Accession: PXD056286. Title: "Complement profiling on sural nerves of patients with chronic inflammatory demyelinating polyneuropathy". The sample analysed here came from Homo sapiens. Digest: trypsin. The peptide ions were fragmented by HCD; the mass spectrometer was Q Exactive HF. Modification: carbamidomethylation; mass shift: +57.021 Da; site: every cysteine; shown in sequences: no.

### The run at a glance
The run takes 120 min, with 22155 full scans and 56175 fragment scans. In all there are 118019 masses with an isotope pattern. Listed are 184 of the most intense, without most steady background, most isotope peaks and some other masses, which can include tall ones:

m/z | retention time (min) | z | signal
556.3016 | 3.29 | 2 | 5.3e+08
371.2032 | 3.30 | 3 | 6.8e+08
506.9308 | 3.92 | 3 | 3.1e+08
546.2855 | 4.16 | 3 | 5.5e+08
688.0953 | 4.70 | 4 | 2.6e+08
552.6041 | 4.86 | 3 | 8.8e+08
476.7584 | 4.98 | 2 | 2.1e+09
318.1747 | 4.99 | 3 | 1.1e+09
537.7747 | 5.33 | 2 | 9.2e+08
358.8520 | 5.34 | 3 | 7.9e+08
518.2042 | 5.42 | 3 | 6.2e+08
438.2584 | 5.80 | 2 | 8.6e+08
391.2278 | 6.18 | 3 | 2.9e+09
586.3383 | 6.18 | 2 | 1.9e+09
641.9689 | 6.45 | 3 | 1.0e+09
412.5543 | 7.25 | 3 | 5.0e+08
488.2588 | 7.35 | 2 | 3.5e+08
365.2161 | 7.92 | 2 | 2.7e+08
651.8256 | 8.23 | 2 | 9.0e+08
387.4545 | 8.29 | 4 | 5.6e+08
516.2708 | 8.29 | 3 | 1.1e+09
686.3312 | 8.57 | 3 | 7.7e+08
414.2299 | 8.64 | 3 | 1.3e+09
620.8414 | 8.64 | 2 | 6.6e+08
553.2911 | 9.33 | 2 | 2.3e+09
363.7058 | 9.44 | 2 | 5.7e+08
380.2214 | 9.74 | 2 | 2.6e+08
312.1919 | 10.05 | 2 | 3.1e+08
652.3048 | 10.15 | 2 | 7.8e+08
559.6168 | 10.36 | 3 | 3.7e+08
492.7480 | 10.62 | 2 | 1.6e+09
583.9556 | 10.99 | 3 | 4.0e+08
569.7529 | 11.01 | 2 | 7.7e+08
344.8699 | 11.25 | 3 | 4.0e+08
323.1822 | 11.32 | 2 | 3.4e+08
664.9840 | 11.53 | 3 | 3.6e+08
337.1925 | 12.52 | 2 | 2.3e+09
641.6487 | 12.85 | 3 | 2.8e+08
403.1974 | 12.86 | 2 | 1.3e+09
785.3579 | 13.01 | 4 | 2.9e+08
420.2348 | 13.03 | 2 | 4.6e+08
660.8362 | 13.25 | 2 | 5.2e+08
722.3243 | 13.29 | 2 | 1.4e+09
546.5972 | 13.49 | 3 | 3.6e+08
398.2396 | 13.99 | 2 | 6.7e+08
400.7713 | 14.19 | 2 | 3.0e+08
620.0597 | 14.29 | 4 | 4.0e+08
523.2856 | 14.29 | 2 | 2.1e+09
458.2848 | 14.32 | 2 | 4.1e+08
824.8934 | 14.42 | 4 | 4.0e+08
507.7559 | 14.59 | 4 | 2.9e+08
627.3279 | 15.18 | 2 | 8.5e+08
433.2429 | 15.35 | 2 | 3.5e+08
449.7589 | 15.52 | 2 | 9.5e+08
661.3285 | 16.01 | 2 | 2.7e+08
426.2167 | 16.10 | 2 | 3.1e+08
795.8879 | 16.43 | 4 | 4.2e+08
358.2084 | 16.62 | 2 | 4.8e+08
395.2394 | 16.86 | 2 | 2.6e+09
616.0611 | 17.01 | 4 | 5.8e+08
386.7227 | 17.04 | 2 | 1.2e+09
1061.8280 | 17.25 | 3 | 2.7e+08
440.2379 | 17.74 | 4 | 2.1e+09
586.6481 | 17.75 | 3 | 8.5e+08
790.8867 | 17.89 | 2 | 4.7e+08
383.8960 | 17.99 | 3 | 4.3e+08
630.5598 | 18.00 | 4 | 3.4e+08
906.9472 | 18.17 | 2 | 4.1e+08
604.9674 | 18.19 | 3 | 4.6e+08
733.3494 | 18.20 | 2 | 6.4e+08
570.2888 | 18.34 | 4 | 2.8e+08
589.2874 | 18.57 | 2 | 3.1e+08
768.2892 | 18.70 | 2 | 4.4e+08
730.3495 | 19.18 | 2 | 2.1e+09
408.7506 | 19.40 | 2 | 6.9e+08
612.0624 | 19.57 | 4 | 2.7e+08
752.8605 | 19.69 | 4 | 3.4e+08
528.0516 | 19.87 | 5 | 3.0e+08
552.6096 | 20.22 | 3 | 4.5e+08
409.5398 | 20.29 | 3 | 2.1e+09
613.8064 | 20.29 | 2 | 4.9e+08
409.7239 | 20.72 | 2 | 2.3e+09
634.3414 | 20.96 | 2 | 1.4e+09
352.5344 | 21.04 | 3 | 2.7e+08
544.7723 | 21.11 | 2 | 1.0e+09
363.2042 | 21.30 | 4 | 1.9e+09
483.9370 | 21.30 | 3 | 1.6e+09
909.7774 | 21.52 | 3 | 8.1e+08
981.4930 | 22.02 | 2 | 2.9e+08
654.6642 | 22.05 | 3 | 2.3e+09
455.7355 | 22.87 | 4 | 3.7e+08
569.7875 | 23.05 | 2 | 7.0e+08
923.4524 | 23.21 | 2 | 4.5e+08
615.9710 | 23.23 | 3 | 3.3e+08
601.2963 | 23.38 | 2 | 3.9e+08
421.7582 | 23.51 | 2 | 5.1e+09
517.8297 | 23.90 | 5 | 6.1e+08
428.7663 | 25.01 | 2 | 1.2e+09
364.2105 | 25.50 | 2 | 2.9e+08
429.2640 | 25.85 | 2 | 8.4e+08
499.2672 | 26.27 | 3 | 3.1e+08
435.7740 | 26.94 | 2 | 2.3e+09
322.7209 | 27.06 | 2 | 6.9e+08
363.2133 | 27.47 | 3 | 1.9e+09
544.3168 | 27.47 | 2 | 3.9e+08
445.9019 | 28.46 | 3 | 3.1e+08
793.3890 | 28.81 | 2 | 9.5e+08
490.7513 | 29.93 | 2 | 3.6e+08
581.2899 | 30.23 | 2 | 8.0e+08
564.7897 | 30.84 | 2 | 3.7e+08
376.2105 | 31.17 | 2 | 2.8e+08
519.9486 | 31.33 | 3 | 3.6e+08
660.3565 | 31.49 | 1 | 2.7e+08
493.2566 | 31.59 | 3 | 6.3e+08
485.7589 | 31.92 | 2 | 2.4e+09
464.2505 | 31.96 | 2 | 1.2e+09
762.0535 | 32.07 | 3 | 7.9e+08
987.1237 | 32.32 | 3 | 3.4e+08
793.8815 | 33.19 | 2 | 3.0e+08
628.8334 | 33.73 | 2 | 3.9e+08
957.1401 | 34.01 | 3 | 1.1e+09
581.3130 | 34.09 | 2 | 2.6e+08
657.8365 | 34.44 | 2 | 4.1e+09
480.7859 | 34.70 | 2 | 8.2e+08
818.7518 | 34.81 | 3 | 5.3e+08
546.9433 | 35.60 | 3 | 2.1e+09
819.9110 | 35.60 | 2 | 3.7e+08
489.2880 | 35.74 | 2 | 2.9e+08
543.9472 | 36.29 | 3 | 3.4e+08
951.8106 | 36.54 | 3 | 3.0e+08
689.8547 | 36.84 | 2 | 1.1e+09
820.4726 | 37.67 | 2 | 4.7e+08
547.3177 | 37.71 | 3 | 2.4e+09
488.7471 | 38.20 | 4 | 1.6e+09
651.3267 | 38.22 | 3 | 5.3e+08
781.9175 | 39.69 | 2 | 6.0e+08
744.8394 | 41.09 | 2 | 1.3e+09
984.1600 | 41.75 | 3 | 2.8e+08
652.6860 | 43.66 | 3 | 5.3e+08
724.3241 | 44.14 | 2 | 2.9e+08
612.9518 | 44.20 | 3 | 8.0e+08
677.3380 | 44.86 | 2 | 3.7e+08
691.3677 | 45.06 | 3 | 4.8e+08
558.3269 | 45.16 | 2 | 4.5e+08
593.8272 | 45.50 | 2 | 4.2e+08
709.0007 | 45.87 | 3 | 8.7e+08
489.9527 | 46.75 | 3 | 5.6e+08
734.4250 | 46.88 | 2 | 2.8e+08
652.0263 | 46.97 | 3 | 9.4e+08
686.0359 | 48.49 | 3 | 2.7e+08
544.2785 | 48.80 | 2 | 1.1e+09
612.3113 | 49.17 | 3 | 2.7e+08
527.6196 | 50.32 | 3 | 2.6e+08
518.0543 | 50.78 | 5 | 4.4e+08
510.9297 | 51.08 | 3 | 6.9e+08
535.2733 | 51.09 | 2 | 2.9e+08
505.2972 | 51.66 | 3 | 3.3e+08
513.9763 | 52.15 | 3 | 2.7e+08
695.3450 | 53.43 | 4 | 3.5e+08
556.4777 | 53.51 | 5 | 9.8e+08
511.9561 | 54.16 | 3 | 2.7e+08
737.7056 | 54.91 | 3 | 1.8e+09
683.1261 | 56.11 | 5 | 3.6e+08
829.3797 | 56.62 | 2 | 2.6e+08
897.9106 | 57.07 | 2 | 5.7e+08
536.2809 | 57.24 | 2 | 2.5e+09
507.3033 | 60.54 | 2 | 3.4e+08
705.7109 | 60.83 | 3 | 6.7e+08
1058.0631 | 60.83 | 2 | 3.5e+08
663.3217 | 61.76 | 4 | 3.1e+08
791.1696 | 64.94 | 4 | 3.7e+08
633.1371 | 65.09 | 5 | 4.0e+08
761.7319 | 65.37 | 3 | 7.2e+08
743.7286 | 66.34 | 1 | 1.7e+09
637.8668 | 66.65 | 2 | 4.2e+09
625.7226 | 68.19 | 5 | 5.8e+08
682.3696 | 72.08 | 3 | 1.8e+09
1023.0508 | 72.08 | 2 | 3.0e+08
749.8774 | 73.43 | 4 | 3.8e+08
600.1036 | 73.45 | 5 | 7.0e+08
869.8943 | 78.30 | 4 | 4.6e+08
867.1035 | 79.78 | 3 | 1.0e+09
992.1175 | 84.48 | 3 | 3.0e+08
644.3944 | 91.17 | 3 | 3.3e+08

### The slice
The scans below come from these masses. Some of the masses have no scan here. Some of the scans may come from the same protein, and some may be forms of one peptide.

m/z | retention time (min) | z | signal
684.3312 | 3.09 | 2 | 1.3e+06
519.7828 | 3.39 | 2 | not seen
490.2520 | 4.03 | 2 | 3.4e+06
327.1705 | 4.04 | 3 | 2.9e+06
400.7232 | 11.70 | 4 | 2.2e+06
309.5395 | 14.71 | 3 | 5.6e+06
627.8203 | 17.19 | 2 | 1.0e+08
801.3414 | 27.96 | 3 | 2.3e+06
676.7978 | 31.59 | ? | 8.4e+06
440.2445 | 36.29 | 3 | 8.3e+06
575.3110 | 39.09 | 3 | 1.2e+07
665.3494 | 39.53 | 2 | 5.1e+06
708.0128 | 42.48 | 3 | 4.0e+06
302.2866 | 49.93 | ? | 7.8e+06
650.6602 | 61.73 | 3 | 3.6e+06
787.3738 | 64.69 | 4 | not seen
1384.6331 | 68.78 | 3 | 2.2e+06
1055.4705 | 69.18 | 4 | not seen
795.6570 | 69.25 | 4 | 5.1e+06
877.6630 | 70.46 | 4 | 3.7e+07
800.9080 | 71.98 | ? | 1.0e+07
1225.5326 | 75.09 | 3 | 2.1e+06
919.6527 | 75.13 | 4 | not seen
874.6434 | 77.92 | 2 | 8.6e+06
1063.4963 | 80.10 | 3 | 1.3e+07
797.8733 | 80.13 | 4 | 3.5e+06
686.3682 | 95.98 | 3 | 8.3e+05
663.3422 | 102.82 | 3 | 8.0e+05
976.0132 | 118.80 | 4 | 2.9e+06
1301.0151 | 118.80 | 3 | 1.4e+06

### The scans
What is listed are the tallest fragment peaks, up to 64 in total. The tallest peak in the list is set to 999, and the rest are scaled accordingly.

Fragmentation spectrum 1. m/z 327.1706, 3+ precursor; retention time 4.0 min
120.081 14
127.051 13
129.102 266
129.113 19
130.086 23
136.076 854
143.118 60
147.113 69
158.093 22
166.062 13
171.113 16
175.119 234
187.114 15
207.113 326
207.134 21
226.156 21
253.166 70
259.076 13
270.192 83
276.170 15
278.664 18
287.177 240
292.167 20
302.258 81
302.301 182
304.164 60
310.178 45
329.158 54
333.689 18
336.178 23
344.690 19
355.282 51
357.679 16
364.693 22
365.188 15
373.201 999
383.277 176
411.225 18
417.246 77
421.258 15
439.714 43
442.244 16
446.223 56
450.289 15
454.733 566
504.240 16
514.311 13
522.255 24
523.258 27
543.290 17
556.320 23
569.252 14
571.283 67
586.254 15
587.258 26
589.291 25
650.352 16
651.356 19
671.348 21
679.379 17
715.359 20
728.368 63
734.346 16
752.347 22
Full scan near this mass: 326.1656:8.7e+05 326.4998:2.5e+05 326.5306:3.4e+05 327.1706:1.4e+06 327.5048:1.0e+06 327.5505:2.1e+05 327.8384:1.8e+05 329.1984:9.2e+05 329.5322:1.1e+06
Assignments: y1 +R at 175.119, y2 +E at 304.164, y3 +I at 417.246, y4++ +R at 287.177, y5++ +D at 344.690, y6++ +G at 373.201, y7++ +Y at 454.733, y1-NH3 at 158.093, y4-NH3 at 556.320, y4-NH3++ at 278.664, y5-NH3 at 671.348, y5-NH3++ at 336.178, y6-NH3 at 728.368, y7-NH3++ at 446.223, a2 at 207.113, internal RI at 270.192, internal GDR at 329.158, internal GDRI at 442.244, imm. R at 129.113, imm. Y at 136.076
Best match: AYGDRIER
Reliability: high
Protein: Endoplasmin (HSP90B1, P14625)

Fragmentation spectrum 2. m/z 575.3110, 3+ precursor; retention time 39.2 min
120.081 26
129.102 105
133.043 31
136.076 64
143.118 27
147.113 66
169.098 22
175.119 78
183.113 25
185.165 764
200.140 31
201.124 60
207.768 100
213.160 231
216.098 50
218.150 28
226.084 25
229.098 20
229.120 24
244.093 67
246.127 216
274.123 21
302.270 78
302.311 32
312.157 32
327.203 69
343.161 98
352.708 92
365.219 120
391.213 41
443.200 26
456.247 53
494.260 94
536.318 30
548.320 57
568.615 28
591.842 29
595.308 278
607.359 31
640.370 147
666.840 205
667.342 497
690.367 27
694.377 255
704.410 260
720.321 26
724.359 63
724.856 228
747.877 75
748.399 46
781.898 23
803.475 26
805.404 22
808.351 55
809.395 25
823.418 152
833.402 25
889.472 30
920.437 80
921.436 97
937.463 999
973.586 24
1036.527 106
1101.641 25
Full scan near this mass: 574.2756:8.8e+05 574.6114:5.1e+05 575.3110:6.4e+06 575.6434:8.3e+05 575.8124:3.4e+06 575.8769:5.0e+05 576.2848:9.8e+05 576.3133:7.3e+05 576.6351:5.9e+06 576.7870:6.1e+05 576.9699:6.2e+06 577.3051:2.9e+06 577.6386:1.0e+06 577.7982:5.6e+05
Assignments: y1 +R at 175.119, y4 +VYV at 536.318, y5 +A at 607.359, y6 +P at 704.410, y6++ at 352.708, y7 +V at 803.475, y9 +GI at 973.586, y10 +Q at 1101.641, y14++ at 748.399, b2 +VE at 229.120, b8 at 808.351, b9 +I at 921.436, a2 at 201.124, imm. Y at 136.076
Best match: VEAADHQGIVPAVYVR
Reliability: fairly high
Protein: Spectrin alpha chain, erythrocytic 1 (SPTA1, P02549)

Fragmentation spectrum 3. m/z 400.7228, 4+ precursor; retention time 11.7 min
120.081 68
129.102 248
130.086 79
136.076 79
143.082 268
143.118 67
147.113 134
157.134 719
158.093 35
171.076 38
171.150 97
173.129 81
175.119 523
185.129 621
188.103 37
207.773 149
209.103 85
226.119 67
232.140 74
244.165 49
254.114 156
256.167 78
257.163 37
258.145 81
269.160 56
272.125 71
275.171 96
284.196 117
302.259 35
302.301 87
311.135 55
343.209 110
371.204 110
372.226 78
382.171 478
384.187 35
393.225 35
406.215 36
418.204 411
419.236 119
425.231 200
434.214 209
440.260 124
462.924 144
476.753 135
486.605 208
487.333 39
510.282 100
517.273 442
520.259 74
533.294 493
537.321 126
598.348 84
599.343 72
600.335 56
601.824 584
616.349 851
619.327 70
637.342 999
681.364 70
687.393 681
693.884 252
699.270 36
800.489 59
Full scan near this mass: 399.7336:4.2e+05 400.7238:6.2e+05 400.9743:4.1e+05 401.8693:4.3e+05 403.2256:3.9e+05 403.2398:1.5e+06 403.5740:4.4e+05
Assignments: y1 +R at 175.119, y3 +PA at 343.209, y4 +P at 440.260, y5 +P at 537.321, y5++ at 269.160, y7 +GS at 681.364, y8++ +R at 419.236, y9++ +D at 476.753, y10++ +L at 533.294, y11++ +H at 601.824, y12++ +A at 637.342, y12+++ at 425.231, y13++ +L at 693.884, y13+++ at 462.924, y14+++ +A at 486.605, y15+++ +A at 510.282, b2 +AA at 143.082, y1-NH3 at 158.093, internal AAL at 256.167, internal ALAH at 393.225
Best match: AAALAHLDRGSPPPAR
Reliability: high
Protein: Amine oxidase [copper-containing] 3 (AOC3, Q16853) (or a close relative)

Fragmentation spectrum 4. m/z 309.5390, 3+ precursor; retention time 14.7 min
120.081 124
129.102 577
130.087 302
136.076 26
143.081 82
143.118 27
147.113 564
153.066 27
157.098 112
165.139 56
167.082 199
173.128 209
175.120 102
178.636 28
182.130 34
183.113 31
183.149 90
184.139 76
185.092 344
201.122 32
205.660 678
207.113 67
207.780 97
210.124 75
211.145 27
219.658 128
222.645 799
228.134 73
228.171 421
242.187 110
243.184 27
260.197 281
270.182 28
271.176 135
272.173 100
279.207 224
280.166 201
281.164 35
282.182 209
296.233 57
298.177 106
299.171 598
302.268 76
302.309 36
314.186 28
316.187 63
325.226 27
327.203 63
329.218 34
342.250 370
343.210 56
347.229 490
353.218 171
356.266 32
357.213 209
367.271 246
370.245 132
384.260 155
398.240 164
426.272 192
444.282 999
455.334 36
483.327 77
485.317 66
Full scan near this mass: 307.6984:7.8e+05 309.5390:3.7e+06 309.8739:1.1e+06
Assignments: y1 +K at 147.113, y2 +I at 260.197, y3 +S at 347.229, y4 +P at 444.282, y4++ at 222.645, b2 +IK at 242.187, b4 +AA at 384.260, b5 +V at 483.327, y1-H2O at 129.102, y1-NH3 at 130.087, y3-H2O at 329.218, y4-H2O at 426.272, b6-NH3++ at 282.182, a4 at 356.266, a5 at 455.334, internal KAA at 271.176, internal PSI-H2O at 280.166, internal PSI at 298.177, internal KAAV at 370.245
Best match: IKAAVPSIK
Reliability: high
Protein: Phosphoglycerate kinase 1 (PGK1, P00558)

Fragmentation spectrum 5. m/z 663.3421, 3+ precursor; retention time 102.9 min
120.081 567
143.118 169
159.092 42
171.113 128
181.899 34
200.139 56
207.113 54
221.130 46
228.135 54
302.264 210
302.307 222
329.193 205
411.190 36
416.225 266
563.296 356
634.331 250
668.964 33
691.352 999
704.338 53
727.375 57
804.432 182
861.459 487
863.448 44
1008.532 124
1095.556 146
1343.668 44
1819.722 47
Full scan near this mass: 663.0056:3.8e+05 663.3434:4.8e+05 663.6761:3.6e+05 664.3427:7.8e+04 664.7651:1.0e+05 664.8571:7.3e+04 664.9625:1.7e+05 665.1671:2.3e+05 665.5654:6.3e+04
Assignments: y3 +GPR at 329.193, y4 +S at 416.225, y5 +F at 563.296, y6 +A at 634.331, y7 +G at 691.352, y8 +L at 804.432, y9 +G at 861.459, y10 +F at 1008.532, y11 +S at 1095.556, y13 +TF at 1343.668, b2 +VA at 171.113, b7-H2O at 727.375, a2 at 143.118, internal GLG at 228.135, imm. F at 120.081, imm. W at 159.092
Best match: VASSLWTFSFGLGAFSGPR via the M+1 peak
Reliability: high
Protein: Amine oxidase [copper-containing] 3 (AOC3, Q16853)

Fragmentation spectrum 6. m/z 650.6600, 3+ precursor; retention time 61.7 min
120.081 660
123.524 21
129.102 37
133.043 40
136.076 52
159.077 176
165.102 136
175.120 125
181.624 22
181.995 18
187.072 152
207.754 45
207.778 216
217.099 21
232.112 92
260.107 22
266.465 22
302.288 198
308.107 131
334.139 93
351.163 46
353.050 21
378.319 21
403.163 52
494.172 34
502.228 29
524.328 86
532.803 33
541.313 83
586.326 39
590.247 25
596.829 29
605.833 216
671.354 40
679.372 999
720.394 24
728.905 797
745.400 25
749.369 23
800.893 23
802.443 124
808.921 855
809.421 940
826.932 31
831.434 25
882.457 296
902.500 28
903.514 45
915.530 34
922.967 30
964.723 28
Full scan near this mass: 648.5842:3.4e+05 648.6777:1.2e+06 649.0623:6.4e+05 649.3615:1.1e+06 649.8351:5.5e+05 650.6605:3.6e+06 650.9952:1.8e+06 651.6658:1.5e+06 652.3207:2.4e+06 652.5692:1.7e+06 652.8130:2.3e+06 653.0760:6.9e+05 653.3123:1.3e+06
Assignments: y1 +R at 175.120, y9++ at 541.313, y10++ +E at 605.833, y11++ +F at 679.372, y12++ +V at 728.905, y13++ +C at 808.921, y14++ +F at 882.457, b2 +DA at 187.072, b3 +F at 334.139, b4 +C at 494.172, y4-NH3 at 524.328, y9-NH3++ at 532.803, y10-H2O++ at 596.829, y12-NH3++ at 720.394, a2 at 159.077, internal CV-CO at 232.112, internal CV at 260.107, internal FC at 308.107, imm. F at 120.081, imm. C(cam) at 133.043, y13++ iso1 at 809.421
Best match: DAFCVFEQNQGLPLRR
Reliability: fairly high
Protein: Amine oxidase [copper-containing] 3 (AOC3, Q16853)

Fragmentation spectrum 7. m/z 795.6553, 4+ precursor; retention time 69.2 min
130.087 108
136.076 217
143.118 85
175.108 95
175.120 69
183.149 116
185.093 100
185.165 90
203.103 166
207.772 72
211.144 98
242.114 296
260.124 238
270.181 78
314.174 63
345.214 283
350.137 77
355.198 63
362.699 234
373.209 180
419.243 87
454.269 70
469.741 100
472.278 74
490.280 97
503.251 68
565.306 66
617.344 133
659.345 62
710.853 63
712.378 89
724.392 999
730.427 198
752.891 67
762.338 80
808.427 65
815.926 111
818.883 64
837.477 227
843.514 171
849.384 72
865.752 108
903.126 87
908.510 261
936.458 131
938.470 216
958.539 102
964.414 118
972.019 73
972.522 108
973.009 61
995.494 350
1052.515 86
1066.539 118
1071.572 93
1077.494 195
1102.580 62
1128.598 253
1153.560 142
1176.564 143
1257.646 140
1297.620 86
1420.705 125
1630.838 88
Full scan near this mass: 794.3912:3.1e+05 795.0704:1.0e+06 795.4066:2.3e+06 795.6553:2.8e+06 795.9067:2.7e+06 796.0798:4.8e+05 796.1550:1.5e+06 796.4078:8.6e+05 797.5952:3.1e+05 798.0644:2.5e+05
Assignments: y1 +R at 175.120, y3 +IM at 419.243, y4 +A at 490.280, y5++ +H at 314.174, y6 +P at 724.392, y6++ at 362.699, y7 +L at 837.477, y8 +A at 908.510, y9 +Y at 1071.572, y10 +G at 1128.598, y11 +E at 1257.646, y12 +Y at 1420.705, y12++ at 710.853, y14 +PI at 1630.838, y14++ at 815.926, y24+++ at 865.752, y26+++ +VL at 936.458, b2 +TT at 203.103, b3 +G at 260.124, b4 +I at 373.209, b5 +V at 472.278, b2-H2O at 185.093, b3-H2O at 242.114, b4-H2O at 355.198, b5-H2O at 454.269, a2 at 175.108, a4 at 345.214, internal PI-CO at 183.149, internal PI at 211.144, internal GIV at 270.181, internal YEG at 350.137, internal PIYE at 503.251, imm. Y at 136.076
Best match: TTGIVLDSGDGVTHN[Ammonia-loss]VPIYEGYALPHAIMR
Reliability: low
Protein: Actin, alpha skeletal muscle (ACTA1, P68133) (or a close relative), if the peptide is right

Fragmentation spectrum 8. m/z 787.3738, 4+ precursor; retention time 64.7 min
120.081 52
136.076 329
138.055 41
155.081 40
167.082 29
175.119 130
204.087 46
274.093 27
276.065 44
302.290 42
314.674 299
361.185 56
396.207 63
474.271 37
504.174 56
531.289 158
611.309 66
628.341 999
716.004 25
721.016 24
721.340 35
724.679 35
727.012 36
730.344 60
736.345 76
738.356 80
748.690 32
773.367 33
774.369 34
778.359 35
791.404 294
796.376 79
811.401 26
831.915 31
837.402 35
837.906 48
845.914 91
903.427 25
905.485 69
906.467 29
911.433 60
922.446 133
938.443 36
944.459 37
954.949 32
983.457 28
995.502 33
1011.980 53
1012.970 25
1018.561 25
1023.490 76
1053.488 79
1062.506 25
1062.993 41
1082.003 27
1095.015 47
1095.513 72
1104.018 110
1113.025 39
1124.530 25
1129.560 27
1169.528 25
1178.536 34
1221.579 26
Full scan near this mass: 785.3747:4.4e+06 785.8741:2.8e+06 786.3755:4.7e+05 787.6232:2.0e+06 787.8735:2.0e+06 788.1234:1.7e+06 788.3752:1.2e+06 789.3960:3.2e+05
Assignments: y1 +R at 175.119, y3 +AD at 361.185, y4 +I at 474.271, y5 +G at 531.289, y6 +P at 628.341, y6++ at 314.674, y7 +Y at 791.404, y7++ at 396.207, y8 +M at 922.446, y9 +T at 1023.490, y10 +T at 1124.530, y15++ at 778.359, b2 +CD at 276.065, b4 +ID at 504.174, b6 +IR at 773.367, b9 +KDL at 1129.560, b13++ at 796.376, b14++ +V at 845.914, b15++ +M at 911.433, b16++ +S at 954.949, b17++ +G at 983.457, b18++ +G at 1011.980, b19++ +T at 1062.506, b20++ +T at 1113.025, b21++ +M at 1178.536, y6-NH3 at 611.309, y7-NH3 at 774.369, y12-NH3 at 1221.579, b12-H2O++ at 730.344, b14-NH3++ at 837.402, b19-H2O++ at 1053.488, b20-H2O++ at 1104.018, b21-H2O++ at 1169.528, internal PG at 155.081, imm. Y at 136.076, b14-NH3++ iso1 at 837.906
Best match: CDIDIRKDLYANNVMSGGTTMYPGIADR
Reliability: high
Protein: Actin, alpha skeletal muscle (ACTA1, P68133)

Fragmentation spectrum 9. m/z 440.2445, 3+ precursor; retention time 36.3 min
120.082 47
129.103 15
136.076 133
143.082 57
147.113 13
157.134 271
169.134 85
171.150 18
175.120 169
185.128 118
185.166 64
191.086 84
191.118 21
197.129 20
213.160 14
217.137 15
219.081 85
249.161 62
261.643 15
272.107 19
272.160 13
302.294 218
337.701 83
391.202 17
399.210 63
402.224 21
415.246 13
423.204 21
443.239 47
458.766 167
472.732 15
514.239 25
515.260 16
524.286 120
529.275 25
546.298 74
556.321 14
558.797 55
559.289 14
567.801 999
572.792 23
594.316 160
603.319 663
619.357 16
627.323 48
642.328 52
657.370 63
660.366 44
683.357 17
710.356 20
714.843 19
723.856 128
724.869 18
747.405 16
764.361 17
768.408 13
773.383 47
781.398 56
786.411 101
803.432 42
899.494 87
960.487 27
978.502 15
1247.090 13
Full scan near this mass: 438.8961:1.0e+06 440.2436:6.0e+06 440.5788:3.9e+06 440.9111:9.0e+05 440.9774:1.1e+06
Assignments: y1 +R at 175.120, y5++ at 337.701, y6 +E at 803.432, y6++ at 402.224, y7++ +L at 458.766, y8++ +M at 524.286, y9++ +S at 567.801, y10++ +A at 603.319, b2 +LA at 185.128, b3 +S at 272.160, y3-NH3 at 443.239, y4-NH3 at 556.321, y5-NH3 at 657.370, y6-NH3 at 786.411, y7-NH3 at 899.494, y9-H2O++ at 558.797, y9-NH3++ at 559.289, y10-H2O++ at 594.316, b6-H2O at 627.323, a2 at 157.134, internal SM-CO at 191.086, internal SM at 219.081
Best match: LASMLETLRER
Reliability: high
Protein: Caveolae-associated protein 3 (CAVIN3, Q969G5)

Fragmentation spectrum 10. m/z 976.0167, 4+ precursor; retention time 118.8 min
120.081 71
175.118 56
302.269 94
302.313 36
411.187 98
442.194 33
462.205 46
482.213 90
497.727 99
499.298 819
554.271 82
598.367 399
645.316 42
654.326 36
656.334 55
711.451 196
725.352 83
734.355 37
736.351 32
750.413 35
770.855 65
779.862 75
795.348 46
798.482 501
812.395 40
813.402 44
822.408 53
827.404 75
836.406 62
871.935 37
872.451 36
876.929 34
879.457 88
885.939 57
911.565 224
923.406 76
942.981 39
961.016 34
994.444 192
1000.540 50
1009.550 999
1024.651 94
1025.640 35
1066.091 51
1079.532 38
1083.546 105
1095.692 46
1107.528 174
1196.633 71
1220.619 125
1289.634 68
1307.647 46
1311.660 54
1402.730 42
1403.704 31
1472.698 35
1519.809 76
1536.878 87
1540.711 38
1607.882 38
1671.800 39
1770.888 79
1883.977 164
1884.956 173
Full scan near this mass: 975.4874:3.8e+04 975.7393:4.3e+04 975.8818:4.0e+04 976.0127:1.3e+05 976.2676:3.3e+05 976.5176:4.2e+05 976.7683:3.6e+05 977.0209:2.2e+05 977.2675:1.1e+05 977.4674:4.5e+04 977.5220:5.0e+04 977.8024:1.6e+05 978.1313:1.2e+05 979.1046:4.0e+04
Assignments: y1 +R at 175.118, y4 +PVQ at 499.298, y5 +V at 598.367, y6 +L at 711.451, y7 +S at 798.482, y8 +L at 911.565, y9 +L at 1024.651, y10 +A at 1095.692, y14 at 1536.878, y18++ at 961.016, y19++ +P at 1009.550, y20++ +L at 1066.091, b7 at 750.413, b8 +E at 879.457, b10 +GF at 1083.546, b11 +L at 1196.633, b12 +D at 1311.660, b12++ at 656.334, b13++ +C at 736.351, b14++ +S at 779.862, b15 +L at 1671.800, b15++ at 836.406, b16 +V at 1770.888, b16++ at 885.939, y19-H2O++ at 1000.540, b14-H2O at 1540.711, b14-H2O++ at 770.855, b15-H2O++ at 827.404, b16-H2O++ at 876.929, internal PPTD at 411.187, internal PSEQ at 442.194, imm. F at 120.081
Best match: GELLHSLEGFLDCSLVLPPTDAPSEQALLSLVPVQR
Reliability: high
Protein: Band 3 anion transport protein (SLC4A1, P02730)

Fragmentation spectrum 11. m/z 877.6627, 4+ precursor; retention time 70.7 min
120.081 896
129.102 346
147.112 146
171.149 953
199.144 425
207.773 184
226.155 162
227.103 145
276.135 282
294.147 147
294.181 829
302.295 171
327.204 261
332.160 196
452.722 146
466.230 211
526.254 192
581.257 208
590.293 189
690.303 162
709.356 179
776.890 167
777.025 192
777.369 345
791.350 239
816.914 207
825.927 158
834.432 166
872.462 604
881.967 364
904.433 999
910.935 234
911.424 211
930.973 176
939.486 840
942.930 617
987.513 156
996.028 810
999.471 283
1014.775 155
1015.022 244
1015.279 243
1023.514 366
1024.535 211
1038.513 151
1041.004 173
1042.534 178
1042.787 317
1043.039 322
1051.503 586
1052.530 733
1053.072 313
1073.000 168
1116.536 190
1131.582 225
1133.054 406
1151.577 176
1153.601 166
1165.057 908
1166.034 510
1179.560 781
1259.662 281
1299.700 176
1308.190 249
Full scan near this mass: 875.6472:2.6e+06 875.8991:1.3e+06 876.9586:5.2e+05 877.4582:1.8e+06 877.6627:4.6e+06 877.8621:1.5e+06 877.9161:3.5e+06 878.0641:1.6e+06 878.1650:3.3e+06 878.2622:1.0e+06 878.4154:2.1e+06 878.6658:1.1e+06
Assignments: y1 +K at 147.112, y2 +M[Oxidation] at 294.147, y17++ at 942.930, y18++ +I at 999.471, y19++ +F at 1073.000, y20++ +S at 1116.536, y21++ +P at 1165.057, y21+++ at 777.025, b5 at 690.303, b6 +T at 791.350, b7 +L at 904.433, b7++ at 452.722, b8 +F at 1051.503, b8++ at 526.254, b9 +Q at 1179.560, b9++ at 590.293, y1-H2O at 129.102, y9-CH4SO at 1038.513, y19-CH4SO++ at 1041.004, y21-CH4SO++ at 1133.054, a8 at 1023.514, internal PSF at 332.160, imm. F at 120.081
Best match: FRCPETLFQPSFIGMESAGIHETTYNSIM[Oxidation]K
Reliability: fairly high
Other contenders: FRCPETLFQPSFIGM[Oxidation]ESAGIHETTYNSIMK (very low)
Same sequence; the site is what is uncertain.
Protein: Actin, alpha skeletal muscle (ACTA1, P68133) (or a close relative)

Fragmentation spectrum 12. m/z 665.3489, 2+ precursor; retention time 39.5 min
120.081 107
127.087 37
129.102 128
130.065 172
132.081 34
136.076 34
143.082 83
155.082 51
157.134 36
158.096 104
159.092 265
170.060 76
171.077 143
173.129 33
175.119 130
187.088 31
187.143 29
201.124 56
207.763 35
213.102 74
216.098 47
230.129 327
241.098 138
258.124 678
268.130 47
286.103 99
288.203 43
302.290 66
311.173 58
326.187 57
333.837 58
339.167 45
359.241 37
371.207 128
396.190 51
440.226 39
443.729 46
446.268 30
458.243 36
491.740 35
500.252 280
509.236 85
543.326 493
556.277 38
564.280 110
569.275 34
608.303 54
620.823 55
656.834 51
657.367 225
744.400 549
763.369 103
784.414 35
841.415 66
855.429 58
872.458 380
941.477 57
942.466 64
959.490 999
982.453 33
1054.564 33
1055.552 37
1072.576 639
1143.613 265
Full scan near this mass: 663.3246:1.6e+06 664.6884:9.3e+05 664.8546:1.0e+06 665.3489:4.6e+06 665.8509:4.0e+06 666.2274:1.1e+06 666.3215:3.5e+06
Assignments: y1 +R at 175.119, y2 +L at 288.203, y3 +A at 359.241, y4 +S at 446.268, y5 +P at 543.326, y6 +N at 657.367, y7 +S at 744.400, y8 +Q at 872.458, y9 +S at 959.490, y10 +L at 1072.576, y11 +A at 1143.613, b2 +WA at 258.124, b3 +L at 371.207, b4 +S at 458.243, y8-NH3 at 855.429, y9-H2O at 941.477, y9-NH3 at 942.466, y10-H2O at 1054.564, y10-NH3 at 1055.552, b4-H2O at 440.226, b5-NH3 at 569.275, a2 at 230.129, precursor-NH3++ at 656.834, internal LS-CO at 173.129, internal LS at 201.124, internal SQ at 216.098, imm. W at 159.092
Best match: WALSQSNPSALR
Reliability: high
Protein: Transitional endoplasmic reticulum ATPase (VCP, P55072)

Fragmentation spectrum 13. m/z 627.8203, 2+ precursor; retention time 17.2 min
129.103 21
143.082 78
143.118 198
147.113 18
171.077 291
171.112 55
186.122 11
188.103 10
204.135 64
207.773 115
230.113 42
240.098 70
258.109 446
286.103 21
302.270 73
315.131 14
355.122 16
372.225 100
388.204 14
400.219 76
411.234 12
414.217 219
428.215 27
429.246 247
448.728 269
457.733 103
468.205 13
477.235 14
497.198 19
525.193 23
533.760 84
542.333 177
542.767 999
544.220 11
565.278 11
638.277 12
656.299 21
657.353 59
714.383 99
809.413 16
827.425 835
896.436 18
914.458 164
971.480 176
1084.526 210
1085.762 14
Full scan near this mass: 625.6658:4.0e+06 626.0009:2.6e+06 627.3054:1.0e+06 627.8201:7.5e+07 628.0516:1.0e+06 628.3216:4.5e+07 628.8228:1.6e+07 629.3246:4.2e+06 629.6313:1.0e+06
Assignments: y1 +K at 147.113, y2 +G at 204.135, y7 at 657.353, y8 +G at 714.383, y9 +P[Oxidation] at 827.425, y9++ at 414.217, b5 at 428.215, y1-H2O at 129.103, y2-H2O at 186.122, a5 at 400.219
Best match: GSLGP[Oxidation]P[Oxidation]GP[Oxidation]P[Oxidation]GLGGK
Reliability: very low
Other contenders: GLSGP[Oxidation]P[Oxidation]GP[Oxidation]P[Oxidation]GLGGK (very low)
The peaks leave doubt about the order of one residue pair.
Protein: Collagen alpha-3(IX) chain (COL9A3, Q14050), if the peptide is right

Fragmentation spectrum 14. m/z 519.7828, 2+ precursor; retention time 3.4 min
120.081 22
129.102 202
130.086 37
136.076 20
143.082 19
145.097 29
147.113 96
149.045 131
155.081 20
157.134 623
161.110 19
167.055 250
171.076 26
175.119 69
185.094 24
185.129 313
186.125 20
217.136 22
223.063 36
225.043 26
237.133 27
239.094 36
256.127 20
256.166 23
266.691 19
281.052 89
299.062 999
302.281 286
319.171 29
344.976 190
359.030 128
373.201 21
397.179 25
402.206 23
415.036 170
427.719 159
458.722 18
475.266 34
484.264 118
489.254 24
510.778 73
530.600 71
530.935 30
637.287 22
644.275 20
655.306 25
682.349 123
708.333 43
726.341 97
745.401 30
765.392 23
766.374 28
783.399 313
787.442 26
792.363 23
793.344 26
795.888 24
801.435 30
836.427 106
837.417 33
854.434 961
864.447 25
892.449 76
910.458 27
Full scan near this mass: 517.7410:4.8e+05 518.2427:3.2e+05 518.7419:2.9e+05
Assignments: y1 +K at 147.113, y5 at 682.349, y6 +T at 783.399, y7 +A at 854.434, y7++ at 427.719, y8++ +L at 484.264, b2 +AL at 185.129, b3 +A at 256.166, b8 at 892.449, y1-H2O at 129.102, y1-NH3 at 130.086, y6-H2O at 765.392, y6-NH3 at 766.374, y7-H2O at 836.427, y7-NH3 at 837.417, b7-H2O at 745.401, b7-H2O++ at 373.201, a2 at 157.134, precursor-H2O++ at 510.778, imm. Y at 136.076
Best match: ALATSRYEK
Reliability: high
Protein: Spectrin alpha chain, erythrocytic 1 (SPTA1, P02549)

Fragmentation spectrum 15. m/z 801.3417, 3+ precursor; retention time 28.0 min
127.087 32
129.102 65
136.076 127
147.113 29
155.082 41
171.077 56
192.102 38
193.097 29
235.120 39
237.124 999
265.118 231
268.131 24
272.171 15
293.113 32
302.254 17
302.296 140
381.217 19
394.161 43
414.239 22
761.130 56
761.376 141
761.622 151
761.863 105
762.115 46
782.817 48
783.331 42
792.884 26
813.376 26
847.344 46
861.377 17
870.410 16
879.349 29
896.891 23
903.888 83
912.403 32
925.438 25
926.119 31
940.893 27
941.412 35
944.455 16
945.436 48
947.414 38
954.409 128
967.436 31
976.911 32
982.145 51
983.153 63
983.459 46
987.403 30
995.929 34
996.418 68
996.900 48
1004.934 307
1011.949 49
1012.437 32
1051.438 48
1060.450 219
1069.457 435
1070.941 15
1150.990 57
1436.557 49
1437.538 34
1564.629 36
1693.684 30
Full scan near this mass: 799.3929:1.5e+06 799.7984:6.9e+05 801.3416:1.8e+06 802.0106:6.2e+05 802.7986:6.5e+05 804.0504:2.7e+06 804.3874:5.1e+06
Assignments: y1 +K at 147.113, y14++ at 783.331, y20++ at 1150.990, b17++ at 954.409, y1-H2O at 129.102, imm. Y at 136.076
Best match: TECVSLFHGGKSHYSCGGCMK
Reliability: very low
Other contenders: DLAEMQ[Deamidated]EWMTQAEEEYLER (very low); DLAEMQEWMTQ[Deamidated]AEEEYLER (very low)

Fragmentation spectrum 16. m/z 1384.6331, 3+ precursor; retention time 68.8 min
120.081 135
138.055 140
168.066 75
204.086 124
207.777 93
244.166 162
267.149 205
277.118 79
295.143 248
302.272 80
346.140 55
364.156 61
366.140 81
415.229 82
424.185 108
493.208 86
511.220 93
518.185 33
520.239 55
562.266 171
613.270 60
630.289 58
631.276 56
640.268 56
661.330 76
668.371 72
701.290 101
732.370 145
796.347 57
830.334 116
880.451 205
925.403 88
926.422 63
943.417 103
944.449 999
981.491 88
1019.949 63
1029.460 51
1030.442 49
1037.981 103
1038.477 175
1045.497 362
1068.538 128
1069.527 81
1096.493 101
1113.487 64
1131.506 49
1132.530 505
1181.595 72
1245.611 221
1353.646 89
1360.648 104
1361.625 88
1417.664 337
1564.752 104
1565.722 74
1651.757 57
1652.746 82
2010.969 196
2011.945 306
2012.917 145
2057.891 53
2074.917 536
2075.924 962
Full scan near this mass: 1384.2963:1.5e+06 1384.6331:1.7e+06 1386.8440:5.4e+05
Assignments: -
Best match: unknown

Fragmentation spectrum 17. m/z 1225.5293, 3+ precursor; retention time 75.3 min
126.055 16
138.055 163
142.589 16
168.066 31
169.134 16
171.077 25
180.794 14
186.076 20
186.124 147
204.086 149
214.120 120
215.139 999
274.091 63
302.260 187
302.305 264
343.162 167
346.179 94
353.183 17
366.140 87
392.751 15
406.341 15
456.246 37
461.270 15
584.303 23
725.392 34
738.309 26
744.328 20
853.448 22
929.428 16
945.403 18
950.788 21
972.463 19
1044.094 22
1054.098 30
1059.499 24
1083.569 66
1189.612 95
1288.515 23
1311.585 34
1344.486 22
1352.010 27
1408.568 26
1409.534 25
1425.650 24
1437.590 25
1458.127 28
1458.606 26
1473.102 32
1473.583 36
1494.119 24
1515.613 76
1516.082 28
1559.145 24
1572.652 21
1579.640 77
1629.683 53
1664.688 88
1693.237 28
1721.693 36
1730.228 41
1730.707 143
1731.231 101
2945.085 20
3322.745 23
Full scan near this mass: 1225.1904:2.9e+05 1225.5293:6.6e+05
Assignments: -
Best match: no peptide assigned

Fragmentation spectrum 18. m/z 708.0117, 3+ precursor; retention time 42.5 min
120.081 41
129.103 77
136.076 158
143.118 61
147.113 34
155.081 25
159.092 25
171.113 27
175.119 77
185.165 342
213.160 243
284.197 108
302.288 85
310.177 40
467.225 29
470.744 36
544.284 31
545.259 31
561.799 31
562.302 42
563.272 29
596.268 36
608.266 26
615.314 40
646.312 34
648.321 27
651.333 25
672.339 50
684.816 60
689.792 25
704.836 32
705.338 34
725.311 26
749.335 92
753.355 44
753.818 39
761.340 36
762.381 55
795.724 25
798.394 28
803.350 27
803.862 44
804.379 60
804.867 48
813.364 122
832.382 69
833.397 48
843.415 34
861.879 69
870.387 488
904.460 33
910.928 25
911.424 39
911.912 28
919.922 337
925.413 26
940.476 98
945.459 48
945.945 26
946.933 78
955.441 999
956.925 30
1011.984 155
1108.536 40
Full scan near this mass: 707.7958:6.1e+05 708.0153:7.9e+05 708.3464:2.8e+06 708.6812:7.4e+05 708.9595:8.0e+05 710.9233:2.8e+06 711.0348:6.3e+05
Assignments: y1 +R at 175.119, y3 +YE at 467.225, y4 +E at 596.268, y5 +E at 725.311, y8++ +RLM at 563.272, y10++ +NE at 684.816, y11++ +E at 749.335, y12++ +Q at 813.364, y13++ +N at 870.387, y14++ +V at 919.922, y15++ +A at 955.441, y16++ +L at 1011.984, b2 +VL at 213.160, b3 +A at 284.197, y13-NH3++ at 861.879, y15-NH3++ at 946.933, a2 at 185.165, internal AV-CO at 143.118, internal AV at 171.113, imm. Y at 136.076
Best match: VLAVNQENERLMEEYER
Reliability: high
Protein: Alpha-actinin-2 (ACTN2, P35609)

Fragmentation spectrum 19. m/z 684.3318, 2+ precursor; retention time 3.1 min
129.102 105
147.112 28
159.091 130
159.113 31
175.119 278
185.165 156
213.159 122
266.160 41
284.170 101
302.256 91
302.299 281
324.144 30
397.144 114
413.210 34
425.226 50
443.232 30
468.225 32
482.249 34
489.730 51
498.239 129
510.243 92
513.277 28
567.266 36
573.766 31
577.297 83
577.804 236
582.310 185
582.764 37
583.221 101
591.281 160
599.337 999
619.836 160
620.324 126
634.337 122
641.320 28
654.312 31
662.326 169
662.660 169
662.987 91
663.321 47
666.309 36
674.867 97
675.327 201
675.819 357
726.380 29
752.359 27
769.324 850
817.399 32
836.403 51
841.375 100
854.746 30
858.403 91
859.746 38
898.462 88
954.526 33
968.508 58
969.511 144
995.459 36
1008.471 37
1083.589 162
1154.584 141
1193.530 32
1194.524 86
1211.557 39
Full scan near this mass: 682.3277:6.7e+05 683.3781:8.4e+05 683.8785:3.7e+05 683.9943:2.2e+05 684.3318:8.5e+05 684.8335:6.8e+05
Assignments: y1 +R at 175.119, y5 at 599.337, y8 +GSD at 858.403, y9 +H at 995.459, y9++ at 498.239, y10++ +W at 591.281, b4 at 510.243, b5 +G at 567.266, b7 +SD at 769.324, b11 at 1193.530, y5-NH3 at 582.310, y8-NH3 at 841.375, y9-NH3++ at 489.730, y10-NH3++ at 582.764, a2 at 159.113, a4 at 482.249, precursor-H2O++ at 675.327, precursor-NH3++ at 675.819, internal WH at 324.144, internal HGSD at 397.144, internal PNGR at 425.226, imm. W at 159.091
Best match: SVWHGSDPNGRR
Reliability: high
Protein: Collagen alpha-1(XVIII) chain (COL18A1, P39060)

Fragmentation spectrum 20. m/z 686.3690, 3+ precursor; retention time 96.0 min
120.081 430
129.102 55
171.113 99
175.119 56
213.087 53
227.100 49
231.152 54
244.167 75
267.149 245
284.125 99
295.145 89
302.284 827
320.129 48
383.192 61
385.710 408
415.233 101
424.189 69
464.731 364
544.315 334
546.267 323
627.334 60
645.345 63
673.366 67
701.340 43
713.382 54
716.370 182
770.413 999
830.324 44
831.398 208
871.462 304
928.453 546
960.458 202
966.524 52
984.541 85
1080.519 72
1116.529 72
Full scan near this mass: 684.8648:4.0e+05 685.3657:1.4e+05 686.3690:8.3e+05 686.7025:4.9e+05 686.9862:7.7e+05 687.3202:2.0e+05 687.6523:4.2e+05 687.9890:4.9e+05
Assignments: y1 +R at 175.119, y5 at 544.315, y6 +E at 673.366, y7 +P at 770.413, y7++ at 385.710, y8 +T at 871.462, y9 +L at 984.541, b2 +VA at 171.113, b6 at 627.334, b9 +FEG at 960.458, y9-H2O at 966.524, internal PE at 227.100, internal PEG at 284.125, imm. F at 120.081
Best match: VADDLLFEGLLTPEGAQIR
Reliability: high
Protein: Spectrin alpha chain, erythrocytic 1 (SPTA1, P02549)

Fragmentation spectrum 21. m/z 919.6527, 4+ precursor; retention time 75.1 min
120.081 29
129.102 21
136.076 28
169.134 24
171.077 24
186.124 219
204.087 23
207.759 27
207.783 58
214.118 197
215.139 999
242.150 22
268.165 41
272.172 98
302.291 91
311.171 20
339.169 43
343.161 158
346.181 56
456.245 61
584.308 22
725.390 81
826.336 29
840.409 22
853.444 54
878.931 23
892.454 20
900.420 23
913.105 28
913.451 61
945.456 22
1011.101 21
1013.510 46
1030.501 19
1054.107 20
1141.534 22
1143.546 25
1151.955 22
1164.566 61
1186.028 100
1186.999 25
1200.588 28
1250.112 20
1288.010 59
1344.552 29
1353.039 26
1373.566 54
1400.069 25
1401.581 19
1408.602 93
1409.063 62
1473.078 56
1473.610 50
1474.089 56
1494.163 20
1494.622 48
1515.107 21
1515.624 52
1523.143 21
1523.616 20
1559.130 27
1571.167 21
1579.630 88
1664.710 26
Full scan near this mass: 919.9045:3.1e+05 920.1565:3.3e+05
Assignments: y2 +PV at 215.139, y3 +M at 346.181, y25++ at 1409.063, b2 +NV at 214.118, b3 +E at 343.161, b4 +L at 456.245, b5 +Q at 584.308, b12 at 1344.552, b26++ at 1515.107, b27++ +E at 1579.630, b29++ +VA at 1664.710, y25-H2O++ at 1400.069, b27-NH3++ at 1571.167, a2 at 186.124, internal LQ at 242.150, imm. F at 120.081, imm. Y at 136.076
Best match: NVELQCLDADDAKATFDEEEGRDEYDEVAMPV via the M+2 peak
Reliability: fairly high
Protein: Band 3 anion transport protein (SLC4A1, P02730)

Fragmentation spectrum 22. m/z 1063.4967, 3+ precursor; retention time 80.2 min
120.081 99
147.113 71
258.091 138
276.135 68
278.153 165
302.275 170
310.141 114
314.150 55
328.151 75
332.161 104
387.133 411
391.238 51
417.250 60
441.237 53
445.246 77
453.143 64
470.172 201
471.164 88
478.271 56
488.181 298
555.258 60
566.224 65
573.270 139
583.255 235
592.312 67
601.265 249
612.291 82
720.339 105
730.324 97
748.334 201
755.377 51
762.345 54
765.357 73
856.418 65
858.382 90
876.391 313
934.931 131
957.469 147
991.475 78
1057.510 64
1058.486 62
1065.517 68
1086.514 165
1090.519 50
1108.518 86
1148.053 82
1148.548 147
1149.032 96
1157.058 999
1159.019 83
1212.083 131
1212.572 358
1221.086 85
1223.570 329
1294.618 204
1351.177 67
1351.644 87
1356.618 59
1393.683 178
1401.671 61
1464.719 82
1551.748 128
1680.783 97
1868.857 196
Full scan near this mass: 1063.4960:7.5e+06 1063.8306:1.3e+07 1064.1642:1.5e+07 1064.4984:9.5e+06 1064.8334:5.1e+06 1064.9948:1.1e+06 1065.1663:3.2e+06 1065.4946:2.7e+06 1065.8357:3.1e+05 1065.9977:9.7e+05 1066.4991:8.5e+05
Assignments: y1 +K at 147.113, y2 +M at 278.153, y3 +I at 391.238, y4 +S at 478.271, y5 +N at 592.312, y6 +Y at 755.377, y7 +T at 856.418, y8 +T at 957.469, y9 +E at 1086.514, y10 +H at 1223.570, y10++ at 612.291, y12 +GI at 1393.683, y13 +A at 1464.719, y14 +S at 1551.748, y15 +E at 1680.783, y17 +GM at 1868.857, y17++ at 934.931, y18++ +I at 991.475, y20++ +SF at 1108.518, y21++ +P at 1157.058, y22++ +Q at 1221.086, y23++ +F at 1294.618, y25++ +TL at 1401.671, b2 +CP at 258.091, b3 +E at 387.133, b4 +T at 488.181, b5 +L at 601.265, b6 +F at 748.334, b7 +Q at 876.391, y21-H2O++ at 1148.053, y21-NH3++ at 1148.548, y22-H2O++ at 1212.083, y22-NH3++ at 1212.572, b4-H2O at 470.172, b5-H2O at 583.255, b6-H2O at 730.324, b7-H2O at 858.382, a5 at 573.270, a6 at 720.339, internal FQ at 276.135, internal PET-H2O at 310.141, internal PSF-H2O at 314.150, internal PET at 328.151, internal PSF at 332.161, internal PETL at 441.237, internal PSFI at 445.246, imm. F at 120.081
Best match: CPETLFQPSFIGMESAGIHETTYNSIMK
Reliability: high
Protein: Actin, alpha skeletal muscle (ACTA1, P68133) (or a close relative)

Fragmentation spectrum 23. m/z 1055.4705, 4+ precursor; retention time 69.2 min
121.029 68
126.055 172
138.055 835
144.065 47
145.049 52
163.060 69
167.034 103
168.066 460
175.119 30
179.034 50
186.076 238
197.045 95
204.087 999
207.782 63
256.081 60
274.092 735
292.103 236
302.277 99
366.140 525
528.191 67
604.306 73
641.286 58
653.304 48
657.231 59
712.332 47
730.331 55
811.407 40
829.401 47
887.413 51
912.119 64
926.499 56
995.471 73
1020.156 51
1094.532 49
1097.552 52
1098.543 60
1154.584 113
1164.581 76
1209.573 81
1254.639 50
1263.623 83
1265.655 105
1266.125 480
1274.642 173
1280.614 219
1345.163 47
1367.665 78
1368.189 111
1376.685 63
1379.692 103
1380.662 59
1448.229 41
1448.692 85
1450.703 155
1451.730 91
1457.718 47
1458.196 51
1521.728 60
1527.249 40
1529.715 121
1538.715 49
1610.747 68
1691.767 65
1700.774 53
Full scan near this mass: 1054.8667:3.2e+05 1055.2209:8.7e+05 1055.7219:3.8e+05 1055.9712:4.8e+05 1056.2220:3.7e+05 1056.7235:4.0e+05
Assignments: -
Best match: unknown

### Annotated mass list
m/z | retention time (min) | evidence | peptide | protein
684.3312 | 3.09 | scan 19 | SVWHGSDPNGRR | COL18A1
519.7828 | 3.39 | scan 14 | ALATSRYEK | SPTA1
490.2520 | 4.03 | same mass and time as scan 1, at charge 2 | AYGDRIER | HSP90B1
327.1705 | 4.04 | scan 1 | AYGDRIER | HSP90B1
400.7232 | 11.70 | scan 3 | AAALAHLDRGSPPPAR | AOC3 (or a close relative)
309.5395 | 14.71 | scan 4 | IKAAVPSIK | PGK1
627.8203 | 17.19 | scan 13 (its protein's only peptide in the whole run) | GSLGP[Oxidation]P[Oxidation]GP[Oxidation]P[Oxidation]GLGGK (only a guess) | COL9A3, if the peptide is right (rests on one peptide)
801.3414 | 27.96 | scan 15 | TECVSLFHGGKSHYSCGGCMK (only a guess) | -
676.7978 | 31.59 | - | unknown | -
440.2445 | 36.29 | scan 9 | LASMLETLRER | CAVIN3
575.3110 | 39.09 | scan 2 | VEAADHQGIVPAVYVR | SPTA1
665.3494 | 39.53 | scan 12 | WALSQSNPSALR | VCP
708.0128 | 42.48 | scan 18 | VLAVNQENERLMEEYER | ACTN2
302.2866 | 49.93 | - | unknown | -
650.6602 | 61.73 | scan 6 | DAFCVFEQNQGLPLRR | AOC3
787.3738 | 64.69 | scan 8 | CDIDIRKDLYANNVMSGGTTMYPGIADR | ACTA1
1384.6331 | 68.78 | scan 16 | unknown | -
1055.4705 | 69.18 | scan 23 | unknown | -
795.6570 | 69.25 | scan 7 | TTGIVLDSGDGVTHN[Ammonia-loss]VPIYEGYALPHAIMR (uncertain) | ACTA1 (or a close relative), if the peptide is right
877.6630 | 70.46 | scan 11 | FRCPETLFQPSFIGMESAGIHETTYNSIM[Oxidation]K (site uncertain) | ACTA1 (or a close relative)
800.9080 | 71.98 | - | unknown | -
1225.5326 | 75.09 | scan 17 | unknown | -
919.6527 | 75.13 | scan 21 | NVELQCLDADDAKATFDEEEGRDEYDEVAMPV via the M+2 peak | SLC4A1
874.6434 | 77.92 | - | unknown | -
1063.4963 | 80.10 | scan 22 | CPETLFQPSFIGMESAGIHETTYNSIMK | ACTA1 (or a close relative)
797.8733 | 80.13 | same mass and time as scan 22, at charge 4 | CPETLFQPSFIGMESAGIHETTYNSIMK | ACTA1 (or a close relative)
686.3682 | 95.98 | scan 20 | VADDLLFEGLLTPEGAQIR | SPTA1
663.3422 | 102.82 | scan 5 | VASSLWTFSFGLGAFSGPR via the M+1 peak | AOC3
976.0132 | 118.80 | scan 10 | GELLHSLEGFLDCSLVLPPTDAPSEQALLSLVPVQR | SLC4A1
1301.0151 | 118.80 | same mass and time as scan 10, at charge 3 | GELLHSLEGFLDCSLVLPPTDAPSEQALLSLVPVQR | SLC4A1

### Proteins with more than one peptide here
- Scans 2, 14 and 20: 3 peptides of Spectrin alpha chain, erythrocytic 1 (SPTA1, P02549). These scans cover residues 357-365, 1017-1032 and 1140-1158 of its 2419 residues.
- Scans 3, 5 and 6: 3 peptides of Amine oxidase [copper-containing] 3 (AOC3, Q16853). These scans cover residues 107-122, 330-348 and 427-442 of its 763 residues. 1 of the peptides could also come from a close relative.
- Scans 8, 11 and 22: 3 peptides of Actin, alpha skeletal muscle (ACTA1, P68133). These scans cover residues 257-314 of its 377 residues. 2 of the peptides could also come from a close relative. Scan 7 may belong here too.
- Scans 10 and 21: 2 peptides of Band 3 anion transport protein (SLC4A1, P02730). These scans cover residues 305-340 and 880-911 of its 911 residues.